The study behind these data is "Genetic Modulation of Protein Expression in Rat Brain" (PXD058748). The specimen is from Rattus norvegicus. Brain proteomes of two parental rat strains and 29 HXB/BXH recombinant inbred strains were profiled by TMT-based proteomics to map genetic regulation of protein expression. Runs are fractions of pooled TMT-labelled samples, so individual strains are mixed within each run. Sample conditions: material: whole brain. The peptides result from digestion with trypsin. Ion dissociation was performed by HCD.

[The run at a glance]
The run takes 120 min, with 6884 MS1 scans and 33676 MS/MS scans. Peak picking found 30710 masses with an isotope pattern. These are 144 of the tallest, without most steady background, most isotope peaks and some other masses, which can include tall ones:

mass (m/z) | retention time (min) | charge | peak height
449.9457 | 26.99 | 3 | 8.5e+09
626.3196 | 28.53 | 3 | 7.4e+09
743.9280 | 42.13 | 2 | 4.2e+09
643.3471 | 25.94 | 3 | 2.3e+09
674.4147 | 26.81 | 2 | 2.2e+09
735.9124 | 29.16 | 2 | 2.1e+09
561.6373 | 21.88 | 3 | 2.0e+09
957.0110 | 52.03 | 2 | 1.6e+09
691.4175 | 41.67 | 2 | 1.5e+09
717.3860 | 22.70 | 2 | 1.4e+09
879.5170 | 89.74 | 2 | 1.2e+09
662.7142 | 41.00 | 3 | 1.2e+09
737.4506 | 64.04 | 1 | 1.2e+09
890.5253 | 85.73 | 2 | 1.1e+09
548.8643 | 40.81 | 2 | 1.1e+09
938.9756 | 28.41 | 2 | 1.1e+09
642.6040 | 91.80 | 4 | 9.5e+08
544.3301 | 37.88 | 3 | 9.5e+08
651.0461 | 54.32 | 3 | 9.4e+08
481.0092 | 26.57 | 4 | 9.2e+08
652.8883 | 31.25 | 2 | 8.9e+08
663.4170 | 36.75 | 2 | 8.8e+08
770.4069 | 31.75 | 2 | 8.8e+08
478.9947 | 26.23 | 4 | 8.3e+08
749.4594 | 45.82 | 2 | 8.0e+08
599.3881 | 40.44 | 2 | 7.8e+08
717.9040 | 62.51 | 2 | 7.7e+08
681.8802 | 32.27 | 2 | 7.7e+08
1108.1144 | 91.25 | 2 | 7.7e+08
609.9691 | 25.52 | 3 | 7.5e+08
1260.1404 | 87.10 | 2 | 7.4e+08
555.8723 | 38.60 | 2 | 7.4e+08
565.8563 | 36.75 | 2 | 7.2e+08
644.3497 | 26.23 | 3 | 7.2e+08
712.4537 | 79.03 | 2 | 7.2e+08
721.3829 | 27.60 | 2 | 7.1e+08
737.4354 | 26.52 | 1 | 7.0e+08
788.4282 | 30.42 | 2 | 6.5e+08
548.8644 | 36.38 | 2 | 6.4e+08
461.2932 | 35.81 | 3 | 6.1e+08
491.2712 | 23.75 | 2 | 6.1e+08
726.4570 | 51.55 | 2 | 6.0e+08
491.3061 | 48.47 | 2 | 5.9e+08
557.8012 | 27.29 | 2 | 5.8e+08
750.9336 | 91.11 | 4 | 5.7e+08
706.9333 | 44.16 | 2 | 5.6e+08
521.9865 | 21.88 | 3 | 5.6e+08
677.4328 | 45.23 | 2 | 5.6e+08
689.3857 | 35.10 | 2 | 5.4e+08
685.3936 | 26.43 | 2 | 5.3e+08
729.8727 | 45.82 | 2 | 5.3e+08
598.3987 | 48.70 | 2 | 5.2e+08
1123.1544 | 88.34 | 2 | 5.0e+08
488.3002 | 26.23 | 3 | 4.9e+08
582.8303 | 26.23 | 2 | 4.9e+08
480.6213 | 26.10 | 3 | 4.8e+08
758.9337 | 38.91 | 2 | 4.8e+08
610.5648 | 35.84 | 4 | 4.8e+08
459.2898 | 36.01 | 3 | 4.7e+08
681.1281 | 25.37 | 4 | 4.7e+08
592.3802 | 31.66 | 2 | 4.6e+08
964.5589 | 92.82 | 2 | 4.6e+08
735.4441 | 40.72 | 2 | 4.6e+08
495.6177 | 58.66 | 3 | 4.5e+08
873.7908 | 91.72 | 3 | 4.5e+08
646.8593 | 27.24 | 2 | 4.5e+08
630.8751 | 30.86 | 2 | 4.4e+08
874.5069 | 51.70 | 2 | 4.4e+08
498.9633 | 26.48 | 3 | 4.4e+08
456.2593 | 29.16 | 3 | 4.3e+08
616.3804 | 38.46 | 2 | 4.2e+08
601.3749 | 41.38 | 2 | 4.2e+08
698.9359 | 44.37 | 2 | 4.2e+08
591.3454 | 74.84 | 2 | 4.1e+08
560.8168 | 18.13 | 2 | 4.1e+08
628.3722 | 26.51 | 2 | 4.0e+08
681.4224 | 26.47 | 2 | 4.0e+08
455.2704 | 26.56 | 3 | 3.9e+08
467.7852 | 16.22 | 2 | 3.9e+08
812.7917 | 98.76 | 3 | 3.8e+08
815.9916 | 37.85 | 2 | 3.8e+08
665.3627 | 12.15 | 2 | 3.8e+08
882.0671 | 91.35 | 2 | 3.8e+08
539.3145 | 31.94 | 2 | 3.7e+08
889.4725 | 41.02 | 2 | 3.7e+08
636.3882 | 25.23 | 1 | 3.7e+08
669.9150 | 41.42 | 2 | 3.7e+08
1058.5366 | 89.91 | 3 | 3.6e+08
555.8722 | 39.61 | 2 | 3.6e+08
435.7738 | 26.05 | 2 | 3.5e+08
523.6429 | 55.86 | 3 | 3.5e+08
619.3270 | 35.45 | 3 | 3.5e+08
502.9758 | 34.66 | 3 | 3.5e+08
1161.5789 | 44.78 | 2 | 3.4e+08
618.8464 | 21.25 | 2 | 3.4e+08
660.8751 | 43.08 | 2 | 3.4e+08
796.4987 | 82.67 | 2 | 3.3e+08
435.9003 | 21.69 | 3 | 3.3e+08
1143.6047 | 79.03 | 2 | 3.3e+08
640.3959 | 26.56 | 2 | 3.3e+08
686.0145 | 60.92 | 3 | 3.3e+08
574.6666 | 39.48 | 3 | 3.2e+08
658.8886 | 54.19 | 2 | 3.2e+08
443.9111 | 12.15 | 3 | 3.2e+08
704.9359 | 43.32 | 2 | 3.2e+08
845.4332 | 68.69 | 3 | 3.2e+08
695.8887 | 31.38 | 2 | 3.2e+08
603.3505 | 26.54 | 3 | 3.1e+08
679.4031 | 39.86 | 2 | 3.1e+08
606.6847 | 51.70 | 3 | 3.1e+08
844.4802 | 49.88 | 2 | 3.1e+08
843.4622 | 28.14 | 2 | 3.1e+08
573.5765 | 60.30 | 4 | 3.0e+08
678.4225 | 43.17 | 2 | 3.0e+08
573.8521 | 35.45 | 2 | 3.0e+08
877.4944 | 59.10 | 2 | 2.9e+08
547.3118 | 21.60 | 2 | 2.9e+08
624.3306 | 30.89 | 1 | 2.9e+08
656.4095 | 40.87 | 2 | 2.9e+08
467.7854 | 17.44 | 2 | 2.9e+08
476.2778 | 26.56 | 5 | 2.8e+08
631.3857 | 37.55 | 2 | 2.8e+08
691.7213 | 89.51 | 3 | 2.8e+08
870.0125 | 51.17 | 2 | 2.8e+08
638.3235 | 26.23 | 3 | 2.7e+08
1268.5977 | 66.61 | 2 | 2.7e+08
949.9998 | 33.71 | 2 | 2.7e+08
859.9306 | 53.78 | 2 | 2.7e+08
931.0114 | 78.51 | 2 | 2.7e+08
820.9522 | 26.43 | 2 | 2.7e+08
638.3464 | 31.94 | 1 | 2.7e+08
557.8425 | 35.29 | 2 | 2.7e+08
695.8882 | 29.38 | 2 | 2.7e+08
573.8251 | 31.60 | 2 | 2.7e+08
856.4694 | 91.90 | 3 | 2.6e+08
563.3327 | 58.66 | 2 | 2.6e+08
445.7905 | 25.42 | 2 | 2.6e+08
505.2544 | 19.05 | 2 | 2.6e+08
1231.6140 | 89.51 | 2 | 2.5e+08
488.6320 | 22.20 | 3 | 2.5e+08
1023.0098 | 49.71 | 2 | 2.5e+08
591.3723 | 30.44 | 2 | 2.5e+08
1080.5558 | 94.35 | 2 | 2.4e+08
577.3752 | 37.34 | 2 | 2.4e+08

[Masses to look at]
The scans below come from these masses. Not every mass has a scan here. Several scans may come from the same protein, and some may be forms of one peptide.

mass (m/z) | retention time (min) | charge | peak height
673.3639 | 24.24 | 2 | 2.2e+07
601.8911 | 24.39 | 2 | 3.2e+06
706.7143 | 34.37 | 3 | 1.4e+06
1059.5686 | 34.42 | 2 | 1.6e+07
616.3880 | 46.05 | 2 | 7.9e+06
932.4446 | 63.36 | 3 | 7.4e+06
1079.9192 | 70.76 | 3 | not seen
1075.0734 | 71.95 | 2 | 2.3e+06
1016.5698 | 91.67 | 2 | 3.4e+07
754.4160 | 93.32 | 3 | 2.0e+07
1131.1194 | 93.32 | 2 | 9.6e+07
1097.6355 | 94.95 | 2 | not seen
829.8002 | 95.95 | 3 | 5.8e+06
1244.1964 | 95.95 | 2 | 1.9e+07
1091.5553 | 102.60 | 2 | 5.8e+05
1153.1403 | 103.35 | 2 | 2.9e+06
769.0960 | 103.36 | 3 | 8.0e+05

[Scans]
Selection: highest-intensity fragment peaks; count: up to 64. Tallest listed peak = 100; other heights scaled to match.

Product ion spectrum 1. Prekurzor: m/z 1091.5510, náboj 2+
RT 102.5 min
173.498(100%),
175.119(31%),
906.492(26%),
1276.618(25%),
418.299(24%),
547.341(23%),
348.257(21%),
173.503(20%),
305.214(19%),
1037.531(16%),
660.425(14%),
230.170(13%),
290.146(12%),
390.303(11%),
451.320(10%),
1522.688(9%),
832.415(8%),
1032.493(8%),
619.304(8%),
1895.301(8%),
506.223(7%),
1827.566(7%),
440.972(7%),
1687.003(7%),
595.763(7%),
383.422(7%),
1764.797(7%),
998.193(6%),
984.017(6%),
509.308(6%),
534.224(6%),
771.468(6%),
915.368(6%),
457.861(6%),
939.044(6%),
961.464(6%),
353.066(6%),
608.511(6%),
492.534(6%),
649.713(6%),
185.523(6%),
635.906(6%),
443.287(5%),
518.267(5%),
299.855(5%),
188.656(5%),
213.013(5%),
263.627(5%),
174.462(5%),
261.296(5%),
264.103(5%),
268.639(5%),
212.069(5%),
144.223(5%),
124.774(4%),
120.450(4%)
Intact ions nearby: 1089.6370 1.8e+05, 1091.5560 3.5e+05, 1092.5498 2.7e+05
Ion assignments: 175.119 y1, 290.146 y2, 305.214 whole tag, 390.303 a1, 418.299 b1, 506.223 y4, 547.341 b2, 619.304 y5, 660.425 b3, 832.415 y7, 906.492 b5, 961.464 y8, 1032.493 y9, 1037.531 b6, 1276.618 y11, 1522.688 y13, 1764.797 y15
Matches:
1. (+304.21)-LELMDMIAENVLSEDR (99%)

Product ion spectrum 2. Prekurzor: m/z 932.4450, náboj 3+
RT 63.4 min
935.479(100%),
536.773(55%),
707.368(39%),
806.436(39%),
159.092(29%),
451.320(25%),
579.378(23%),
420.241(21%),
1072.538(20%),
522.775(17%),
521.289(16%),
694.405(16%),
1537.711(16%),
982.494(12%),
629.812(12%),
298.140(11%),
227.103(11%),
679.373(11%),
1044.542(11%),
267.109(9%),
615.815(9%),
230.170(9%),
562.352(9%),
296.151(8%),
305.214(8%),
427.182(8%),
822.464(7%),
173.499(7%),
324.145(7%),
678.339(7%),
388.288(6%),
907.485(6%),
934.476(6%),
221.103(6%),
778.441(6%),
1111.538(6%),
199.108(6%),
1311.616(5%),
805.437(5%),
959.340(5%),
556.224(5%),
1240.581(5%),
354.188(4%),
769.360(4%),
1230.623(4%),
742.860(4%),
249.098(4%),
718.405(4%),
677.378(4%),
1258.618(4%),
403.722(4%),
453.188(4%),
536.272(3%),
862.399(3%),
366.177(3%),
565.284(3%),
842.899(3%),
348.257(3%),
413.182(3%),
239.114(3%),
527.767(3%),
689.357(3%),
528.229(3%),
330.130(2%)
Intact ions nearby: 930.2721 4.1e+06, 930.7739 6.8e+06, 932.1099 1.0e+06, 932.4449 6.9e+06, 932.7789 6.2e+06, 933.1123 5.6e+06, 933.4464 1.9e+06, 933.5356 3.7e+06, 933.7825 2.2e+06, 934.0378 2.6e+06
Ion assignments: 159.092 Imm-W, 199.108 internal-PE-CO, 227.103 internal-PE, 239.114 internal-EH-CO, 249.098 internal-EH-H2O, 267.109 internal-EH, 296.151 internal-HW-CO, 298.140 internal-PEA, 305.214 whole tag, 324.145 internal-HW, 330.130 internal-EAE, 366.177 internal-VEH, 413.182 internal-WPE, 420.241 b1, 427.182 internal-PEAE, 451.320 y1, 453.188 internal-EHW, 521.289 b2, 527.767 b6-H2O++, 536.773 b6++, 556.224 internal-PEAEE, 562.352 y2-NH3, 579.378 y2, 629.812 b7++, 677.378 y3-NH3, 678.339 b8++, 679.373 a3, 689.357 b3-H2O, 694.405 y3, 707.368 b3, 742.860 b9++, 769.360 y10++, 778.441 a4, 805.437 y4-NH3, 806.436 b4, 822.464 y4, 842.899 b11++, 862.399 y11++, 907.485 a5, 935.479 b5, 982.494 y5, 1044.542 a6, 1072.538 b6, 1111.538 y6, 1230.623 a7, 1240.581 y7, 1258.618 b7, 1311.616 y8, 1537.711 y10
Matches:
1. (+304.21)-DTWVEHWPEAEEC(+57.02)QDQK(+304.21) (99%)

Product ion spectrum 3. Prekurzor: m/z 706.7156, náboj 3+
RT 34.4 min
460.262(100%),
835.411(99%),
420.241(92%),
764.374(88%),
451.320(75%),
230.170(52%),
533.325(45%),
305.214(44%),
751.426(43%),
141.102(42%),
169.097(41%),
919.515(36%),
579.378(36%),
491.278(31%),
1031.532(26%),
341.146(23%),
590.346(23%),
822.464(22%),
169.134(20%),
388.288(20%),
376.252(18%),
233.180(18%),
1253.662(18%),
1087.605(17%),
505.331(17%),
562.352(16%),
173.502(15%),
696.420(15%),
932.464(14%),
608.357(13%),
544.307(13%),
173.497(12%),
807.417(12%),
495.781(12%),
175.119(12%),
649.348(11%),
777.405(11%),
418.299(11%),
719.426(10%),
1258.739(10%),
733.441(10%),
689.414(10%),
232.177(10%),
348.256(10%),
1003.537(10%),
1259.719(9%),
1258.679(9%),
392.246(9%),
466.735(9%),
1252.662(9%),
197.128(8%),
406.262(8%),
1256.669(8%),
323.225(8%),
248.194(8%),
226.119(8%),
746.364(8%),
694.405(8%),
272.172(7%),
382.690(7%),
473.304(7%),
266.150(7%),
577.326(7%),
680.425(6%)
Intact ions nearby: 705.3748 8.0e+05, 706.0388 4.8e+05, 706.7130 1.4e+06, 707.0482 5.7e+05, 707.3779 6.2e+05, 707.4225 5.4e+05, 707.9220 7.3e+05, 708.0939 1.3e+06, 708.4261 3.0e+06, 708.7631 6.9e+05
Ion assignments: 141.102 internal-AP-CO, 169.097 internal-AP, 169.134 internal-PV-CO, 197.128 internal-PV, 226.119 internal-PAG, 266.150 internal-PAP, 305.214 whole tag, 341.146 internal-GDAP, 348.256 a1, 376.252 b1, 451.320 y1, 460.262 y6++, 491.278 b2, 495.781 y7++, 544.307 y8++, 562.352 y2-NH3, 579.378 y2, 649.348 b4, 694.405 y3, 746.364 b5-H2O, 751.426 y4, 764.374 b5, 807.417 a6, 822.464 y5, 835.411 b6, 919.515 y6, 932.464 b7, 1003.537 a8, 1031.532 b8, 1087.605 y8
Matches:
1. (+304.21)-ADTGDAPVPAPAGDQK(+304.21) (99%)

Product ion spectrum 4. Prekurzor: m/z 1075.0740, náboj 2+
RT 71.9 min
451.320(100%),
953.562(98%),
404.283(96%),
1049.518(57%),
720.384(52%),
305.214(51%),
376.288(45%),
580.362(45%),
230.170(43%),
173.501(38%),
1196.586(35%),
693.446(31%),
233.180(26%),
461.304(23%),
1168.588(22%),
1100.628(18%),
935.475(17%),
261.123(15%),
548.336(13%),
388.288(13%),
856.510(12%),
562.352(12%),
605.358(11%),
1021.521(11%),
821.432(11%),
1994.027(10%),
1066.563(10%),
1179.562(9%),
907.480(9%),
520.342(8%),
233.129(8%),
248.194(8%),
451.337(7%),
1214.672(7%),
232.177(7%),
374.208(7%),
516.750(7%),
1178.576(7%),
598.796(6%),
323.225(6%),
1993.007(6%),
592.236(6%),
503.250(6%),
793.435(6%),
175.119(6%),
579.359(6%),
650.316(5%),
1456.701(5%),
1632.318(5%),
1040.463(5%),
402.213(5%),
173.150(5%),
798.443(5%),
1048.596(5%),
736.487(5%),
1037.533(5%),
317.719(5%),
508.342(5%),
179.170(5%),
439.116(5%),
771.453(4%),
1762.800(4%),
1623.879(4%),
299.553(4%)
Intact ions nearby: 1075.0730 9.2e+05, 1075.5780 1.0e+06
Ion assignments: 233.129 internal-PY-CO, 261.123 internal-PY, 305.214 whole tag, 374.208 internal-PYL, 376.288 a1, 404.283 b1, 451.320 y1, 461.304 b2, 503.250 internal-PYLE, 520.342 a3, 548.336 b3, 562.352 y2-H2O, 580.362 y2, 605.358 b4, 693.446 y3, 720.384 b5, 793.435 a6, 821.432 b6, 856.510 y4, 907.480 a7, 935.475 b7, 953.562 y5, 1021.521 a8, 1049.518 b8, 1066.563 p-NH3++, 1100.628 y6, 1168.588 a9, 1178.576 b9-H2O, 1179.562 b9-NH3, 1196.586 b9, 1214.672 y7, 1456.701 b11
Matches:
1. (+304.21)-VGSGDTNNFPYLEK(+304.21) (99%)

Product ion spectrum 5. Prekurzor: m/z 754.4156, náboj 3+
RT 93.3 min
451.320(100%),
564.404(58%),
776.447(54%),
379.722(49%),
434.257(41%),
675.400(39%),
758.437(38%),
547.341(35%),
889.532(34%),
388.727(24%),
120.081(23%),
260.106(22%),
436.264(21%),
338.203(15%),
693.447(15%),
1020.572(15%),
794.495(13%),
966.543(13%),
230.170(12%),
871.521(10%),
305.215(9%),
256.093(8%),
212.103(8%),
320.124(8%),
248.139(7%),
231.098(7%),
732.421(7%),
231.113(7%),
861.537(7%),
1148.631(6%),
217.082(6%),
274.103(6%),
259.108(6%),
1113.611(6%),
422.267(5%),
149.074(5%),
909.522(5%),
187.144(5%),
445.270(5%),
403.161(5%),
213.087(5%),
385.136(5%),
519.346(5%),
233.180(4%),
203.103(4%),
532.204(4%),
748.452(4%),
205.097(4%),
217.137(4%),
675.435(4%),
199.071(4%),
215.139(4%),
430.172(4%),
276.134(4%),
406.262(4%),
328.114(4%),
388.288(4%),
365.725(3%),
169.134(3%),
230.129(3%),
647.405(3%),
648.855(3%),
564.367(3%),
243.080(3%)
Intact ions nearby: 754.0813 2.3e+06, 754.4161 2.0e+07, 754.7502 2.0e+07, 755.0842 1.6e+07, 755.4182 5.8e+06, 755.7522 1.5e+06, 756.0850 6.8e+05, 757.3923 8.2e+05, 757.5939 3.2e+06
Ion assignments: 120.081 Imm-F, 187.144 internal-TL-CO, 199.071 internal-DT-H2O, 203.103 internal-TE-CO, 205.097 internal-FG, 213.087 internal-TE-H2O, 215.139 internal-TL, 217.082 internal-DT, 231.098 internal-TE, 248.139 internal-QF-CO, 256.093 internal-GDT-H2O, 260.106 internal-MQ, 274.103 internal-GDT, 276.134 internal-QF, 305.215 whole tag, 320.124 internal-FGD, 406.262 a1, 434.257 b1, 451.320 y1, 519.346 a2, 547.341 b2, 564.404 y2, 647.405 a3, 675.400 b3, 675.435 y3-H2O, 693.447 y3, 748.452 a4, 758.437 b4-H2O, 776.447 b4, 794.495 y4, 861.537 a5, 871.521 b5-H2O, 889.532 b5, 909.522 y5, 966.543 y6, 1020.572 b6, 1113.611 y7, 1148.631 b7
Matches:
1. (+304.21)-EIQTLMQFGDTEIK(+304.21) (99%)

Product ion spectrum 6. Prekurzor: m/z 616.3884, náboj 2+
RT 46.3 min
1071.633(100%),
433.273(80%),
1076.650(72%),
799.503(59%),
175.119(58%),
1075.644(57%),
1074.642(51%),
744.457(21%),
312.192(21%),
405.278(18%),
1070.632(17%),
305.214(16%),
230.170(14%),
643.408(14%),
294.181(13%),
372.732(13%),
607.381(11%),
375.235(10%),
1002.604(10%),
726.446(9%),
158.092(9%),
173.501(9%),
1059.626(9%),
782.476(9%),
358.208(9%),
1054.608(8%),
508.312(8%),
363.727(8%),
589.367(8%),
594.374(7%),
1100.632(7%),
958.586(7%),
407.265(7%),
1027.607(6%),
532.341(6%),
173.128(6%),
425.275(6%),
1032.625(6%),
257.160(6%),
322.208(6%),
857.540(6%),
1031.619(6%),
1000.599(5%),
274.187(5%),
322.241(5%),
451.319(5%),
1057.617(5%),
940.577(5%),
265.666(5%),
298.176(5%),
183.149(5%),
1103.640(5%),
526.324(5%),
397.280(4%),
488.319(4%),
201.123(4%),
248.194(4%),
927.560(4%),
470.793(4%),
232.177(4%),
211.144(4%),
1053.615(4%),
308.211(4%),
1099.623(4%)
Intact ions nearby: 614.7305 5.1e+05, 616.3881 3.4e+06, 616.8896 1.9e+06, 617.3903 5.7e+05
Ion assignments: 158.092 y1-NH3, 175.119 y1, 257.160 y2-NH3, 274.187 y2, 294.181 internal-PLT-H2O, 305.214 whole tag, 312.192 internal-PLT, 358.208 y3-NH3, 375.235 y3, 405.278 a1, 425.275 internal-PLTI, 433.273 b1, 488.319 y4, 526.324 internal-PLTIT, 589.367 y5, 607.381 p-H2O++, 643.408 b3, 726.446 b4-H2O, 744.457 b4, 782.476 y7-NH3, 799.503 y7, 857.540 b5, 940.577 b6-H2O, 958.586 b6
Matches:
1. (+304.21)-QPLTITVR (99%)

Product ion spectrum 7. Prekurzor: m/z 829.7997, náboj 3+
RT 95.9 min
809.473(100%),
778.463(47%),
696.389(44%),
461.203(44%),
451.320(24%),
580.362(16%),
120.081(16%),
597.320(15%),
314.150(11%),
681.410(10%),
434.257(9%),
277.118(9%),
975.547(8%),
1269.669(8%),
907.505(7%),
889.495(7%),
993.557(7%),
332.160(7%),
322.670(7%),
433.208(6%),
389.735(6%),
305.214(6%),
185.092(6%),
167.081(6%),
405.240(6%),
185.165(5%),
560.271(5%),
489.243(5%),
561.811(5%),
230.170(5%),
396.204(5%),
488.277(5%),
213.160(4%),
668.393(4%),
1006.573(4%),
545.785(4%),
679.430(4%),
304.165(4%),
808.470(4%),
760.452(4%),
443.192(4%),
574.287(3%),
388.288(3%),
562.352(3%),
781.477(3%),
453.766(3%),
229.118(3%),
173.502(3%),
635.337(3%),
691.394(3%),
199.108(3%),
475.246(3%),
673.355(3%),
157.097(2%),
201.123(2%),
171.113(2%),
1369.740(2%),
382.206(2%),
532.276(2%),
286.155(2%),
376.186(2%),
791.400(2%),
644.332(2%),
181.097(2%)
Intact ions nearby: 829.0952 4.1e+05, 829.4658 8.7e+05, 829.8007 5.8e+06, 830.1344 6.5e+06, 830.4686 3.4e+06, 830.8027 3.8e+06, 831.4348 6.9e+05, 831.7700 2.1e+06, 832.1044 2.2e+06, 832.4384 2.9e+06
Ion assignments: 120.081 Imm-F, 157.097 internal-PS-CO, 167.081 internal-PS-H2O, 171.113 internal-PT-CO, 181.097 internal-PT-H2O, 185.092 internal-PS, 185.165 internal-VL-CO, 199.108 internal-PT, 201.123 internal-EV-CO, 213.160 internal-VL, 229.118 internal-EV, 277.118 internal-FE, 305.214 whole tag, 314.150 internal-PSF-H2O, 332.160 internal-PSF, 376.186 internal-FEV, 389.735 y4++, 434.257 b1, 451.320 y1, 461.203 internal-PSFE, 560.271 internal-PSFEV, 562.352 y2-H2O, 580.362 y2, 597.320 b2, 668.393 a3, 673.355 internal-PSFEVL, 681.410 y3, 696.389 b3, 760.452 y4-H2O, 778.463 y4, 781.477 a4, 809.473 b4, 889.495 y5-H2O, 907.505 y5, 975.547 b6-H2O, 993.557 b6, 1006.573 y6, 1269.669 b8
Matches:
1. (+304.21)-EYVLPSFEVLVEPTEK(+304.21) (99%)

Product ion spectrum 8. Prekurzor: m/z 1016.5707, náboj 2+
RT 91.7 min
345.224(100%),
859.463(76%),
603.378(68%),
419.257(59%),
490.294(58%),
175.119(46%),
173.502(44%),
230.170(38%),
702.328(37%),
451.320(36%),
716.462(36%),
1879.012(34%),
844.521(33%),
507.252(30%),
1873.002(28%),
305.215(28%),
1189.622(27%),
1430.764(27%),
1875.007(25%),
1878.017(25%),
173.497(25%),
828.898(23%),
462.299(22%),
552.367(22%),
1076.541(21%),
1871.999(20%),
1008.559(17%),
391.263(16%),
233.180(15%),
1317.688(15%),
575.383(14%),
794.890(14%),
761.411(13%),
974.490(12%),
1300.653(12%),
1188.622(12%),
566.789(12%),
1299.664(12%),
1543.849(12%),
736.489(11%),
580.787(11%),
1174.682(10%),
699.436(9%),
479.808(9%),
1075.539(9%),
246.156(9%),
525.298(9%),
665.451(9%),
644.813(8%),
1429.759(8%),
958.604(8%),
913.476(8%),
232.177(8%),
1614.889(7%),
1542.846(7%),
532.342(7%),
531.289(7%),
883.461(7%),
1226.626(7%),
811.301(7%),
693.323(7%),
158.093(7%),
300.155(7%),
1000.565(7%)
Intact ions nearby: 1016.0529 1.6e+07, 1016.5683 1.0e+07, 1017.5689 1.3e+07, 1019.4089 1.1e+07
Ion assignments: 158.093 y1-NH3, 175.119 y1, 246.156 y2, 300.155 internal-IAD, 305.215 whole tag, 345.224 y3, 391.263 a1, 419.257 b1, 462.299 a2, 490.294 b2, 531.289 y5, 575.383 a3, 603.378 b3, 699.436 b4-NH3, 716.462 b4, 844.521 b5, 859.463 y8, 974.490 y9, 1075.539 y10, 1188.622 y11, 1299.664 y12-NH3, 1429.759 y13, 1542.846 y14, 1543.849 y14 13C
Matches:
1. (+304.21)-NALLQLTDSQIADVAR (99%)

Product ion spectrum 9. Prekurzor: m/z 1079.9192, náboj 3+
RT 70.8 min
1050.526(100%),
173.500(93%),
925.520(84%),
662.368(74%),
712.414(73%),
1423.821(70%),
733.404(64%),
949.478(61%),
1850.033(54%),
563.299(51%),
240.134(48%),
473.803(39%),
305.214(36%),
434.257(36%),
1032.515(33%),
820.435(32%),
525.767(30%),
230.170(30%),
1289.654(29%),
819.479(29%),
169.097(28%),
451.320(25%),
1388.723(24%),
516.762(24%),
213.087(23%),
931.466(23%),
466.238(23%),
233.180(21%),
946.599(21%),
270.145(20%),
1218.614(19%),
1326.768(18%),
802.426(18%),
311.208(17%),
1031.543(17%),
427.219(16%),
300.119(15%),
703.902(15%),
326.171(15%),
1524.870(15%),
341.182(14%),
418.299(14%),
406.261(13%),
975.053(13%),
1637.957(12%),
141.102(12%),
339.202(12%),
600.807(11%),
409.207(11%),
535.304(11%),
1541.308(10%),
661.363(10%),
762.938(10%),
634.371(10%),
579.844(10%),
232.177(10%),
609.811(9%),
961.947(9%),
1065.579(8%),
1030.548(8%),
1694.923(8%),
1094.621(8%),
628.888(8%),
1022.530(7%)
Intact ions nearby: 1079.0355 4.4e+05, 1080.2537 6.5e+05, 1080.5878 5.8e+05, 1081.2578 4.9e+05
Ion assignments: 141.102 internal-PA-CO, 169.097 internal-PA, 213.087 internal-PD, 240.134 internal-PAA, 270.145 internal-TPA, 305.214 whole tag, 326.171 internal-PDI, 339.202 internal-PAAV, 341.182 internal-TPAA, 406.261 a1, 427.219 internal-PDIT, 434.257 b1, 451.320 y1, 466.238 internal-PDRP, 473.803 y5++, 535.304 a2, 563.299 b2, 579.844 y7++, 634.371 a3, 662.368 b3, 703.902 y10-NH3++, 712.414 y10++, 733.404 b4, 762.938 y11++, 802.426 b5-H2O, 819.479 y12++, 820.435 b5, 925.520 y14++, 931.466 b6-H2O, 946.599 y5, 949.478 b6, 975.053 y15++, 1022.530 a7, 1032.515 b7-H2O, 1050.526 b7, 1094.621 y18++, 1218.614 b9, 1289.654 b10, 1326.768 y9, 1388.723 b11, 1423.821 y10, 1524.870 y11, 1637.957 y12, 1850.033 y14
Matches:
1. (+304.21)-EEVASETPAAVPDITPPAPDRPIEK(+304.21) (99%)

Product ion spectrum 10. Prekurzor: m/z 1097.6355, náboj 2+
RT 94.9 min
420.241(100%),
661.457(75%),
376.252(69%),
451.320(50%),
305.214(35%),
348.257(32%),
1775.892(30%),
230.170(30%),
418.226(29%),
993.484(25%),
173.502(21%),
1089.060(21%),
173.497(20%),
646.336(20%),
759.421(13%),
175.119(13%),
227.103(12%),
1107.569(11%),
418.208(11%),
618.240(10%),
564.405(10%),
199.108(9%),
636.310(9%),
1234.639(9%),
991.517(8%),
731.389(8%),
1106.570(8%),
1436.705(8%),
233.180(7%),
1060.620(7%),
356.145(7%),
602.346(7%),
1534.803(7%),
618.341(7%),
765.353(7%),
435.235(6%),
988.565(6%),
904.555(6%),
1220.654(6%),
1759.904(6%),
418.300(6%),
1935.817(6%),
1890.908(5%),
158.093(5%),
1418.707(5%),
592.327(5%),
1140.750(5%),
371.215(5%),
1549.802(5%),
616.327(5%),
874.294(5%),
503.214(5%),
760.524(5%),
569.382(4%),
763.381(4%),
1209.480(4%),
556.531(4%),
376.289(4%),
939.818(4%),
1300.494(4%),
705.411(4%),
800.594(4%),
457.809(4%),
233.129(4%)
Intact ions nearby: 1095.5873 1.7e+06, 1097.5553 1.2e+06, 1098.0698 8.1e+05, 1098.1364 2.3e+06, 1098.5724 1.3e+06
Ion assignments: 305.214 whole tag, 348.257 a1, 356.145 internal-PEE, 376.252 b1, 451.320 y1, 503.214 internal-PEEF, 564.405 y2, 602.346 b3, 618.240 internal-PEEFD, 661.457 y3, 731.389 b4, 760.524 y4, 993.484 b6, 1106.570 b7, 1107.569 b7 13C
Matches:
1. (+304.21)-APEEFDLLSQVPLK(+304.21) (99%)

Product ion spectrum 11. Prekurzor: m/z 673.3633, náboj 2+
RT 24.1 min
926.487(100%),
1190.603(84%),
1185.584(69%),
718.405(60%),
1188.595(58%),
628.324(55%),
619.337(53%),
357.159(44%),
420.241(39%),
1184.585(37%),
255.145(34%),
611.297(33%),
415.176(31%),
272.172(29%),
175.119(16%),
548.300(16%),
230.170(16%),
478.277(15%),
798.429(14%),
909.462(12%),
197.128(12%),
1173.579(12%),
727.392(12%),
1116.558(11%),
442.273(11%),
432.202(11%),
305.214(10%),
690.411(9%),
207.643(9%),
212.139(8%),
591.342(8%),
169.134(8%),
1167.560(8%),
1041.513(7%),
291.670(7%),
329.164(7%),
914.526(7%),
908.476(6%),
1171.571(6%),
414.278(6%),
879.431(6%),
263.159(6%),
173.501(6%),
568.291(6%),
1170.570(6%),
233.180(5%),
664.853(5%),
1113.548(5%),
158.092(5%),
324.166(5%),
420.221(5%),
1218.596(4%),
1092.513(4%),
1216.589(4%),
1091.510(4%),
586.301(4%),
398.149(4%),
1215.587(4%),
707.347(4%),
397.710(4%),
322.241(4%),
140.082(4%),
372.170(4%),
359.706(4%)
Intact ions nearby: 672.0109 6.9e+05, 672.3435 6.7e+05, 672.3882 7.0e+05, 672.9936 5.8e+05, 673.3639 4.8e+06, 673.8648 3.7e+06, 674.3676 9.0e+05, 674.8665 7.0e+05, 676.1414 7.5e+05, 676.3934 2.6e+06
Ion assignments: 158.092 y1-NH3, 169.134 internal-VP-CO, 175.119 y1, 197.128 internal-VP, 255.145 y2-NH3, 272.172 y2, 305.214 whole tag, 357.159 internal-PVC(+57.02), 415.176 y3-NH3, 420.241 b1, 432.202 y3, 548.300 b2, 591.342 a3, 611.297 y5-NH3, 619.337 b3, 628.324 y5, 664.853 p-NH3++, 690.411 a4, 718.405 b4, 727.392 y6, 798.429 y7, 909.462 y8-NH3, 914.526 b6, 926.487 y8
Matches:
1. (+304.21)-DQAVPVC(+57.02)PR (99%)

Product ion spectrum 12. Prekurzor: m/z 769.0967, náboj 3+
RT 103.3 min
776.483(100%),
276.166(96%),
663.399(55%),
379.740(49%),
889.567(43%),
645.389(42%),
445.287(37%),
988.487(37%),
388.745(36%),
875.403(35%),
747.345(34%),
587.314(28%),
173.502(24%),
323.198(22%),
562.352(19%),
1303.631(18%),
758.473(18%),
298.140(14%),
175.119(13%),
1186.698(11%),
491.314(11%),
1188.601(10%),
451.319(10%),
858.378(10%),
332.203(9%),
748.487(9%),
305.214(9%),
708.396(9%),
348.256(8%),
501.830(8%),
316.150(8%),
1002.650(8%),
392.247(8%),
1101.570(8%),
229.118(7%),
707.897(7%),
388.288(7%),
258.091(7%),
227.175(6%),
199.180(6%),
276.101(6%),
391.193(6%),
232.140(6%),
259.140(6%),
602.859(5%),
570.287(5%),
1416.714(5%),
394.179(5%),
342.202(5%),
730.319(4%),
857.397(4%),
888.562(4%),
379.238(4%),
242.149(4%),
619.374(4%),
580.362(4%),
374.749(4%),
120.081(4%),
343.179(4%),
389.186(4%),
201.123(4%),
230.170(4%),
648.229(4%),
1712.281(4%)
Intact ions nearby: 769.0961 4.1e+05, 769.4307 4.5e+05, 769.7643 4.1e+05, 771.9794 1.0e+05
Ion assignments: 175.119 y1, 199.180 internal-LI-CO, 201.123 internal-SL, 227.175 internal-LI, 229.118 internal-LD, 242.149 internal-LQ, 258.091 internal-C(+57.02)P, 259.140 y2-NH3, 276.166 y2, 298.140 internal-LDS-H2O, 305.214 whole tag, 316.150 internal-LDS, 342.202 internal-ILD, 391.193 y3, 392.247 b1, 491.314 b2, 562.352 b3, 570.287 y5-NH3, 587.314 y5, 645.389 b4-H2O, 663.399 b4, 730.319 y6-NH3, 747.345 y6, 748.487 a5, 758.473 b5-H2O, 776.483 b5, 857.397 y7-H2O, 858.378 y7-NH3, 875.403 y7, 889.567 b6, 988.487 y8, 1002.650 b7, 1101.570 y9, 1186.698 b9-H2O, 1188.601 y10, 1303.631 y11, 1416.714 y12
Matches:
1. (+304.21)-SVATLILDSLLQC(+57.02)PVDTR (99%)

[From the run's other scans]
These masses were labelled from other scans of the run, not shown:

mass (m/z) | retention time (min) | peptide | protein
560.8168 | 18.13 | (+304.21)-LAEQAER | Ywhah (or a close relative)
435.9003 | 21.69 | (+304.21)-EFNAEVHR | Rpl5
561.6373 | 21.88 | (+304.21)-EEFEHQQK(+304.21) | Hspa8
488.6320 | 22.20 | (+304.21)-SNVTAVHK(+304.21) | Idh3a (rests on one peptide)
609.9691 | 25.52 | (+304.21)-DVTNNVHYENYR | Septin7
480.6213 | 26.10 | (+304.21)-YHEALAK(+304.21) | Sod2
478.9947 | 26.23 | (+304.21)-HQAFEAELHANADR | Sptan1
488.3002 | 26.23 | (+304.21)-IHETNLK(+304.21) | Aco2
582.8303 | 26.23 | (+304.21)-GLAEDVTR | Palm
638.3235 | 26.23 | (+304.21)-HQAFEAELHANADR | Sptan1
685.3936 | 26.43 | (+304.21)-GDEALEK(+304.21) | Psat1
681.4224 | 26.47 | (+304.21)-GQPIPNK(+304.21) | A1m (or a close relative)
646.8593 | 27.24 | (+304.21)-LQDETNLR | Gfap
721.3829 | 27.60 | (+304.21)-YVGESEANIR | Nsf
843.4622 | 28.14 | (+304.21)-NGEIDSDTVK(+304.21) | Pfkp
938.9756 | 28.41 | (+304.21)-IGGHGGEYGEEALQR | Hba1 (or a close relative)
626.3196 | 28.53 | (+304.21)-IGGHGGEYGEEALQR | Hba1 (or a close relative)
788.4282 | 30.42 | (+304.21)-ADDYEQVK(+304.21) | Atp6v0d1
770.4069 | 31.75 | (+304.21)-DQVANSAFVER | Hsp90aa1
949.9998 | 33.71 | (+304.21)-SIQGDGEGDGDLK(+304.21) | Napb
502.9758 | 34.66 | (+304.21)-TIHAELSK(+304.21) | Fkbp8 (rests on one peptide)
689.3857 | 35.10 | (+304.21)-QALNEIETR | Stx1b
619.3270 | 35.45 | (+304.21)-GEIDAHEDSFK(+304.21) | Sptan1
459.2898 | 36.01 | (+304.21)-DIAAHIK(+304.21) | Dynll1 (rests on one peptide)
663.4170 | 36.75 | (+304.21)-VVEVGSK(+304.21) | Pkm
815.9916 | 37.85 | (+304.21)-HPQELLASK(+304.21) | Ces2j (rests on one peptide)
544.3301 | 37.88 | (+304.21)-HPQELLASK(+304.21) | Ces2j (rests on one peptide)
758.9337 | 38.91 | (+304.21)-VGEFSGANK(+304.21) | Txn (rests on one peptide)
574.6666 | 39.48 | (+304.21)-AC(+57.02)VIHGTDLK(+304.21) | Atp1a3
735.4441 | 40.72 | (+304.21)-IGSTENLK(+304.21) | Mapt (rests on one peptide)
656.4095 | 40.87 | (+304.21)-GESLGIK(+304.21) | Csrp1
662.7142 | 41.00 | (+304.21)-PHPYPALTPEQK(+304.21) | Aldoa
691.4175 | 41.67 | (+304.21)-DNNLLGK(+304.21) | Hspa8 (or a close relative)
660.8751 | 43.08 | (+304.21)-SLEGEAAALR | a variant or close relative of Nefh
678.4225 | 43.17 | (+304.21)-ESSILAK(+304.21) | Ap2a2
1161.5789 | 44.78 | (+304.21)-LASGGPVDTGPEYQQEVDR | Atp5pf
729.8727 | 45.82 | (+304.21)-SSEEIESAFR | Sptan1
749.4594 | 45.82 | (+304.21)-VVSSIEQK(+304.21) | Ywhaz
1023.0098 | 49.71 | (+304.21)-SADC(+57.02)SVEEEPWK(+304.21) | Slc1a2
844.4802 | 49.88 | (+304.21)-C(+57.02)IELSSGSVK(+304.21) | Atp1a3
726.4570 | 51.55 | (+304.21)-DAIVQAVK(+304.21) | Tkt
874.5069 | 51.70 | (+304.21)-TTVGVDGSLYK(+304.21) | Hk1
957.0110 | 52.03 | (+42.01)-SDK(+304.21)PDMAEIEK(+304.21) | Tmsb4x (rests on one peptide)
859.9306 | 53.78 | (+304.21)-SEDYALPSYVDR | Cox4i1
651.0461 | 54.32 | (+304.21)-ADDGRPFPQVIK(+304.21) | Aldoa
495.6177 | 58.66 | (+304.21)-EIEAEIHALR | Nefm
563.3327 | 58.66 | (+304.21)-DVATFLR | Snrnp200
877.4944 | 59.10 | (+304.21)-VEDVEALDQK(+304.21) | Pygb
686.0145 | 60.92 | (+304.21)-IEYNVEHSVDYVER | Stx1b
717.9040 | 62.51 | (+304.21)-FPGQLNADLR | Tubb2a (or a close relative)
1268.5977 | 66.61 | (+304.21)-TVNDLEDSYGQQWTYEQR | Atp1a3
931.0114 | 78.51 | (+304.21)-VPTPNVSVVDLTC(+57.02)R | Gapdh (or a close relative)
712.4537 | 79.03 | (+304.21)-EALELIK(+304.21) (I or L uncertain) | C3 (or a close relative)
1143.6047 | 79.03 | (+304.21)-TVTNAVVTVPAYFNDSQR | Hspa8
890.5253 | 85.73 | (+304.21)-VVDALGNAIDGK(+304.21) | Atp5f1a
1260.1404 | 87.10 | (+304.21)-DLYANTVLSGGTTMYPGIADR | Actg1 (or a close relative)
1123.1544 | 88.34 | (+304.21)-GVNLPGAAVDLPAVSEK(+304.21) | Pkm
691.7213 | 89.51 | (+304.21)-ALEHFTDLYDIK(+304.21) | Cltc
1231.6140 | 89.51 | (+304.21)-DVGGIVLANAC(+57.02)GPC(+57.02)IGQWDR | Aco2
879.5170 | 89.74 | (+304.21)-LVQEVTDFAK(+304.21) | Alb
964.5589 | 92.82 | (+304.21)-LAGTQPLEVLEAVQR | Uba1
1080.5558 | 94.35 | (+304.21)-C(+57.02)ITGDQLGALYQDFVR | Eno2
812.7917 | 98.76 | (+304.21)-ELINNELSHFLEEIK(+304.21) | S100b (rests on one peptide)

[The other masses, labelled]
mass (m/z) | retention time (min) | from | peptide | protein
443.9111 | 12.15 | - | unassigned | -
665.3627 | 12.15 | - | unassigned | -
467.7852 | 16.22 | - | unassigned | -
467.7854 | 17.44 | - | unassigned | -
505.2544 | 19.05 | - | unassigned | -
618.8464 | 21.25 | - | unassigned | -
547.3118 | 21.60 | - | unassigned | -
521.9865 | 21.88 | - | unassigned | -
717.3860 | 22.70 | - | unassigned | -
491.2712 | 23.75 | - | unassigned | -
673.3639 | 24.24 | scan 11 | (+304.21)-DQAVPVC(+57.02)PR | a variant or close relative of Map7d1
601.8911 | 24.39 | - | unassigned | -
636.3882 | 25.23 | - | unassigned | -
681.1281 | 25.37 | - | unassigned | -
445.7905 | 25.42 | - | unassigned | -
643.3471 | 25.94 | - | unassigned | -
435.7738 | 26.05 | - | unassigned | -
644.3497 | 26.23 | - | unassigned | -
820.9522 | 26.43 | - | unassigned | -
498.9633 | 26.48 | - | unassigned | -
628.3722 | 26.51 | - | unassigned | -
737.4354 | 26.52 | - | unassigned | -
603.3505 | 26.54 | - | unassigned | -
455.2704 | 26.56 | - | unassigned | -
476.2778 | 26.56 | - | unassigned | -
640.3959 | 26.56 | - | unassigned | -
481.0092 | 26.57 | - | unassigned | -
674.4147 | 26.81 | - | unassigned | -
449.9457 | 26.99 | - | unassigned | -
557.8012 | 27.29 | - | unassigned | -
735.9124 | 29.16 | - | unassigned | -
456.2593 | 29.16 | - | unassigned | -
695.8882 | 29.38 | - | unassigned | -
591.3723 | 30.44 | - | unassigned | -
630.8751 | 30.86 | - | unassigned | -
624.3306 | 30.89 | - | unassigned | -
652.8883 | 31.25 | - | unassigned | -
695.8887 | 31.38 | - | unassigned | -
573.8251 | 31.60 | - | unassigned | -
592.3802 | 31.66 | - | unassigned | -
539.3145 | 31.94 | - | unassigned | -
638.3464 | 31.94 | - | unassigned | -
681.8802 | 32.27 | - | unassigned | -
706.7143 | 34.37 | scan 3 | (+304.21)-ADTGDAPVPAPAGDQK(+304.21) | Nucb1
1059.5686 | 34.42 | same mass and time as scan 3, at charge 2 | (+304.21)-ADTGDAPVPAPAGDQK(+304.21) | Nucb1
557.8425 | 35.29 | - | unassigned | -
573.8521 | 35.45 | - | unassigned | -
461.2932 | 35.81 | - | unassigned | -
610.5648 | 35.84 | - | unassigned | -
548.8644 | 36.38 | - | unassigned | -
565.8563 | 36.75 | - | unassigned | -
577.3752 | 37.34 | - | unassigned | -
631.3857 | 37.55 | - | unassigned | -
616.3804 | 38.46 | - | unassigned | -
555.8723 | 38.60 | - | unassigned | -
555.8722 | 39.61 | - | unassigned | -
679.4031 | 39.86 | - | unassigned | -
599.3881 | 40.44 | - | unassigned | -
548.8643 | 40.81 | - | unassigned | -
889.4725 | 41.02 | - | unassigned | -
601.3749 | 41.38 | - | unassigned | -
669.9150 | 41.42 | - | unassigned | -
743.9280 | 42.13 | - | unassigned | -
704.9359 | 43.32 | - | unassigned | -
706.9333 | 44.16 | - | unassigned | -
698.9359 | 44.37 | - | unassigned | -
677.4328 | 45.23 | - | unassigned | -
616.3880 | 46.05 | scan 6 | (+304.21)-QPLTITVR | a variant or close relative of C3
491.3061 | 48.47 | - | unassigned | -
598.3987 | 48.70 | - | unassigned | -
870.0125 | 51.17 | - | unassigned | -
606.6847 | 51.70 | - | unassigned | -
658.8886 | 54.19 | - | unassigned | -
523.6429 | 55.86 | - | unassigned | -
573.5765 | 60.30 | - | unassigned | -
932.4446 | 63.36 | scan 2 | (+304.21)-DTWVEHWPEAEEC(+57.02)QDQK(+304.21) | a variant or close relative of C3
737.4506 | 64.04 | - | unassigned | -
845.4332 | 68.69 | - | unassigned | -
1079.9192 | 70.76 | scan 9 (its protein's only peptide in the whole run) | (+304.21)-EEVASETPAAVPDITPPAPDRPIEK(+304.21) | Casc3 (rests on one peptide)
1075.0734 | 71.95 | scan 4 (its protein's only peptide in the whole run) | (+304.21)-VGSGDTNNFPYLEK(+304.21) | Nans (rests on one peptide)
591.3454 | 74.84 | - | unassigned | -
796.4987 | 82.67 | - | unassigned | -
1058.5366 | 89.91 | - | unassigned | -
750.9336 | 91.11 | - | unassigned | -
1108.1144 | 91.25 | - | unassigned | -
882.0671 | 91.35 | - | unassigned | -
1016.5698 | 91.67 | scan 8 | (+304.21)-NALLQLTDSQIADVAR | Snrnp200
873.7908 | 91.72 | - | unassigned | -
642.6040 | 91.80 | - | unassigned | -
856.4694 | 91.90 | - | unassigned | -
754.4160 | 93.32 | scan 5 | (+304.21)-EIQTLMQFGDTEIK(+304.21) | Hspa12a
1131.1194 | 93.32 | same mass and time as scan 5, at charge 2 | (+304.21)-EIQTLMQFGDTEIK(+304.21) | Hspa12a
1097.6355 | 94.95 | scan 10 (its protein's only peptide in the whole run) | (+304.21)-APEEFDLLSQVPLK(+304.21) | Tmlhe (rests on one peptide)
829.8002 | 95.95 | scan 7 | (+304.21)-EYVLPSFEVLVEPTEK(+304.21) | C3
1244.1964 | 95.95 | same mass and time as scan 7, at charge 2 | (+304.21)-EYVLPSFEVLVEPTEK(+304.21) | C3
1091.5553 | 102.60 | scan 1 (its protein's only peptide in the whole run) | (+304.21)-LELMDMIAENVLSEDR | Vps33a (rests on one peptide)
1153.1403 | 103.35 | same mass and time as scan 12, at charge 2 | (+304.21)-SVATLILDSLLQC(+57.02)PVDTR | Actr10
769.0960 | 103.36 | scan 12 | (+304.21)-SVATLILDSLLQC(+57.02)PVDTR | Actr10

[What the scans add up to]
- Scans 2, 6 and 7: 3 peptides of Complement C3 (C3, P01026) or of its close relatives.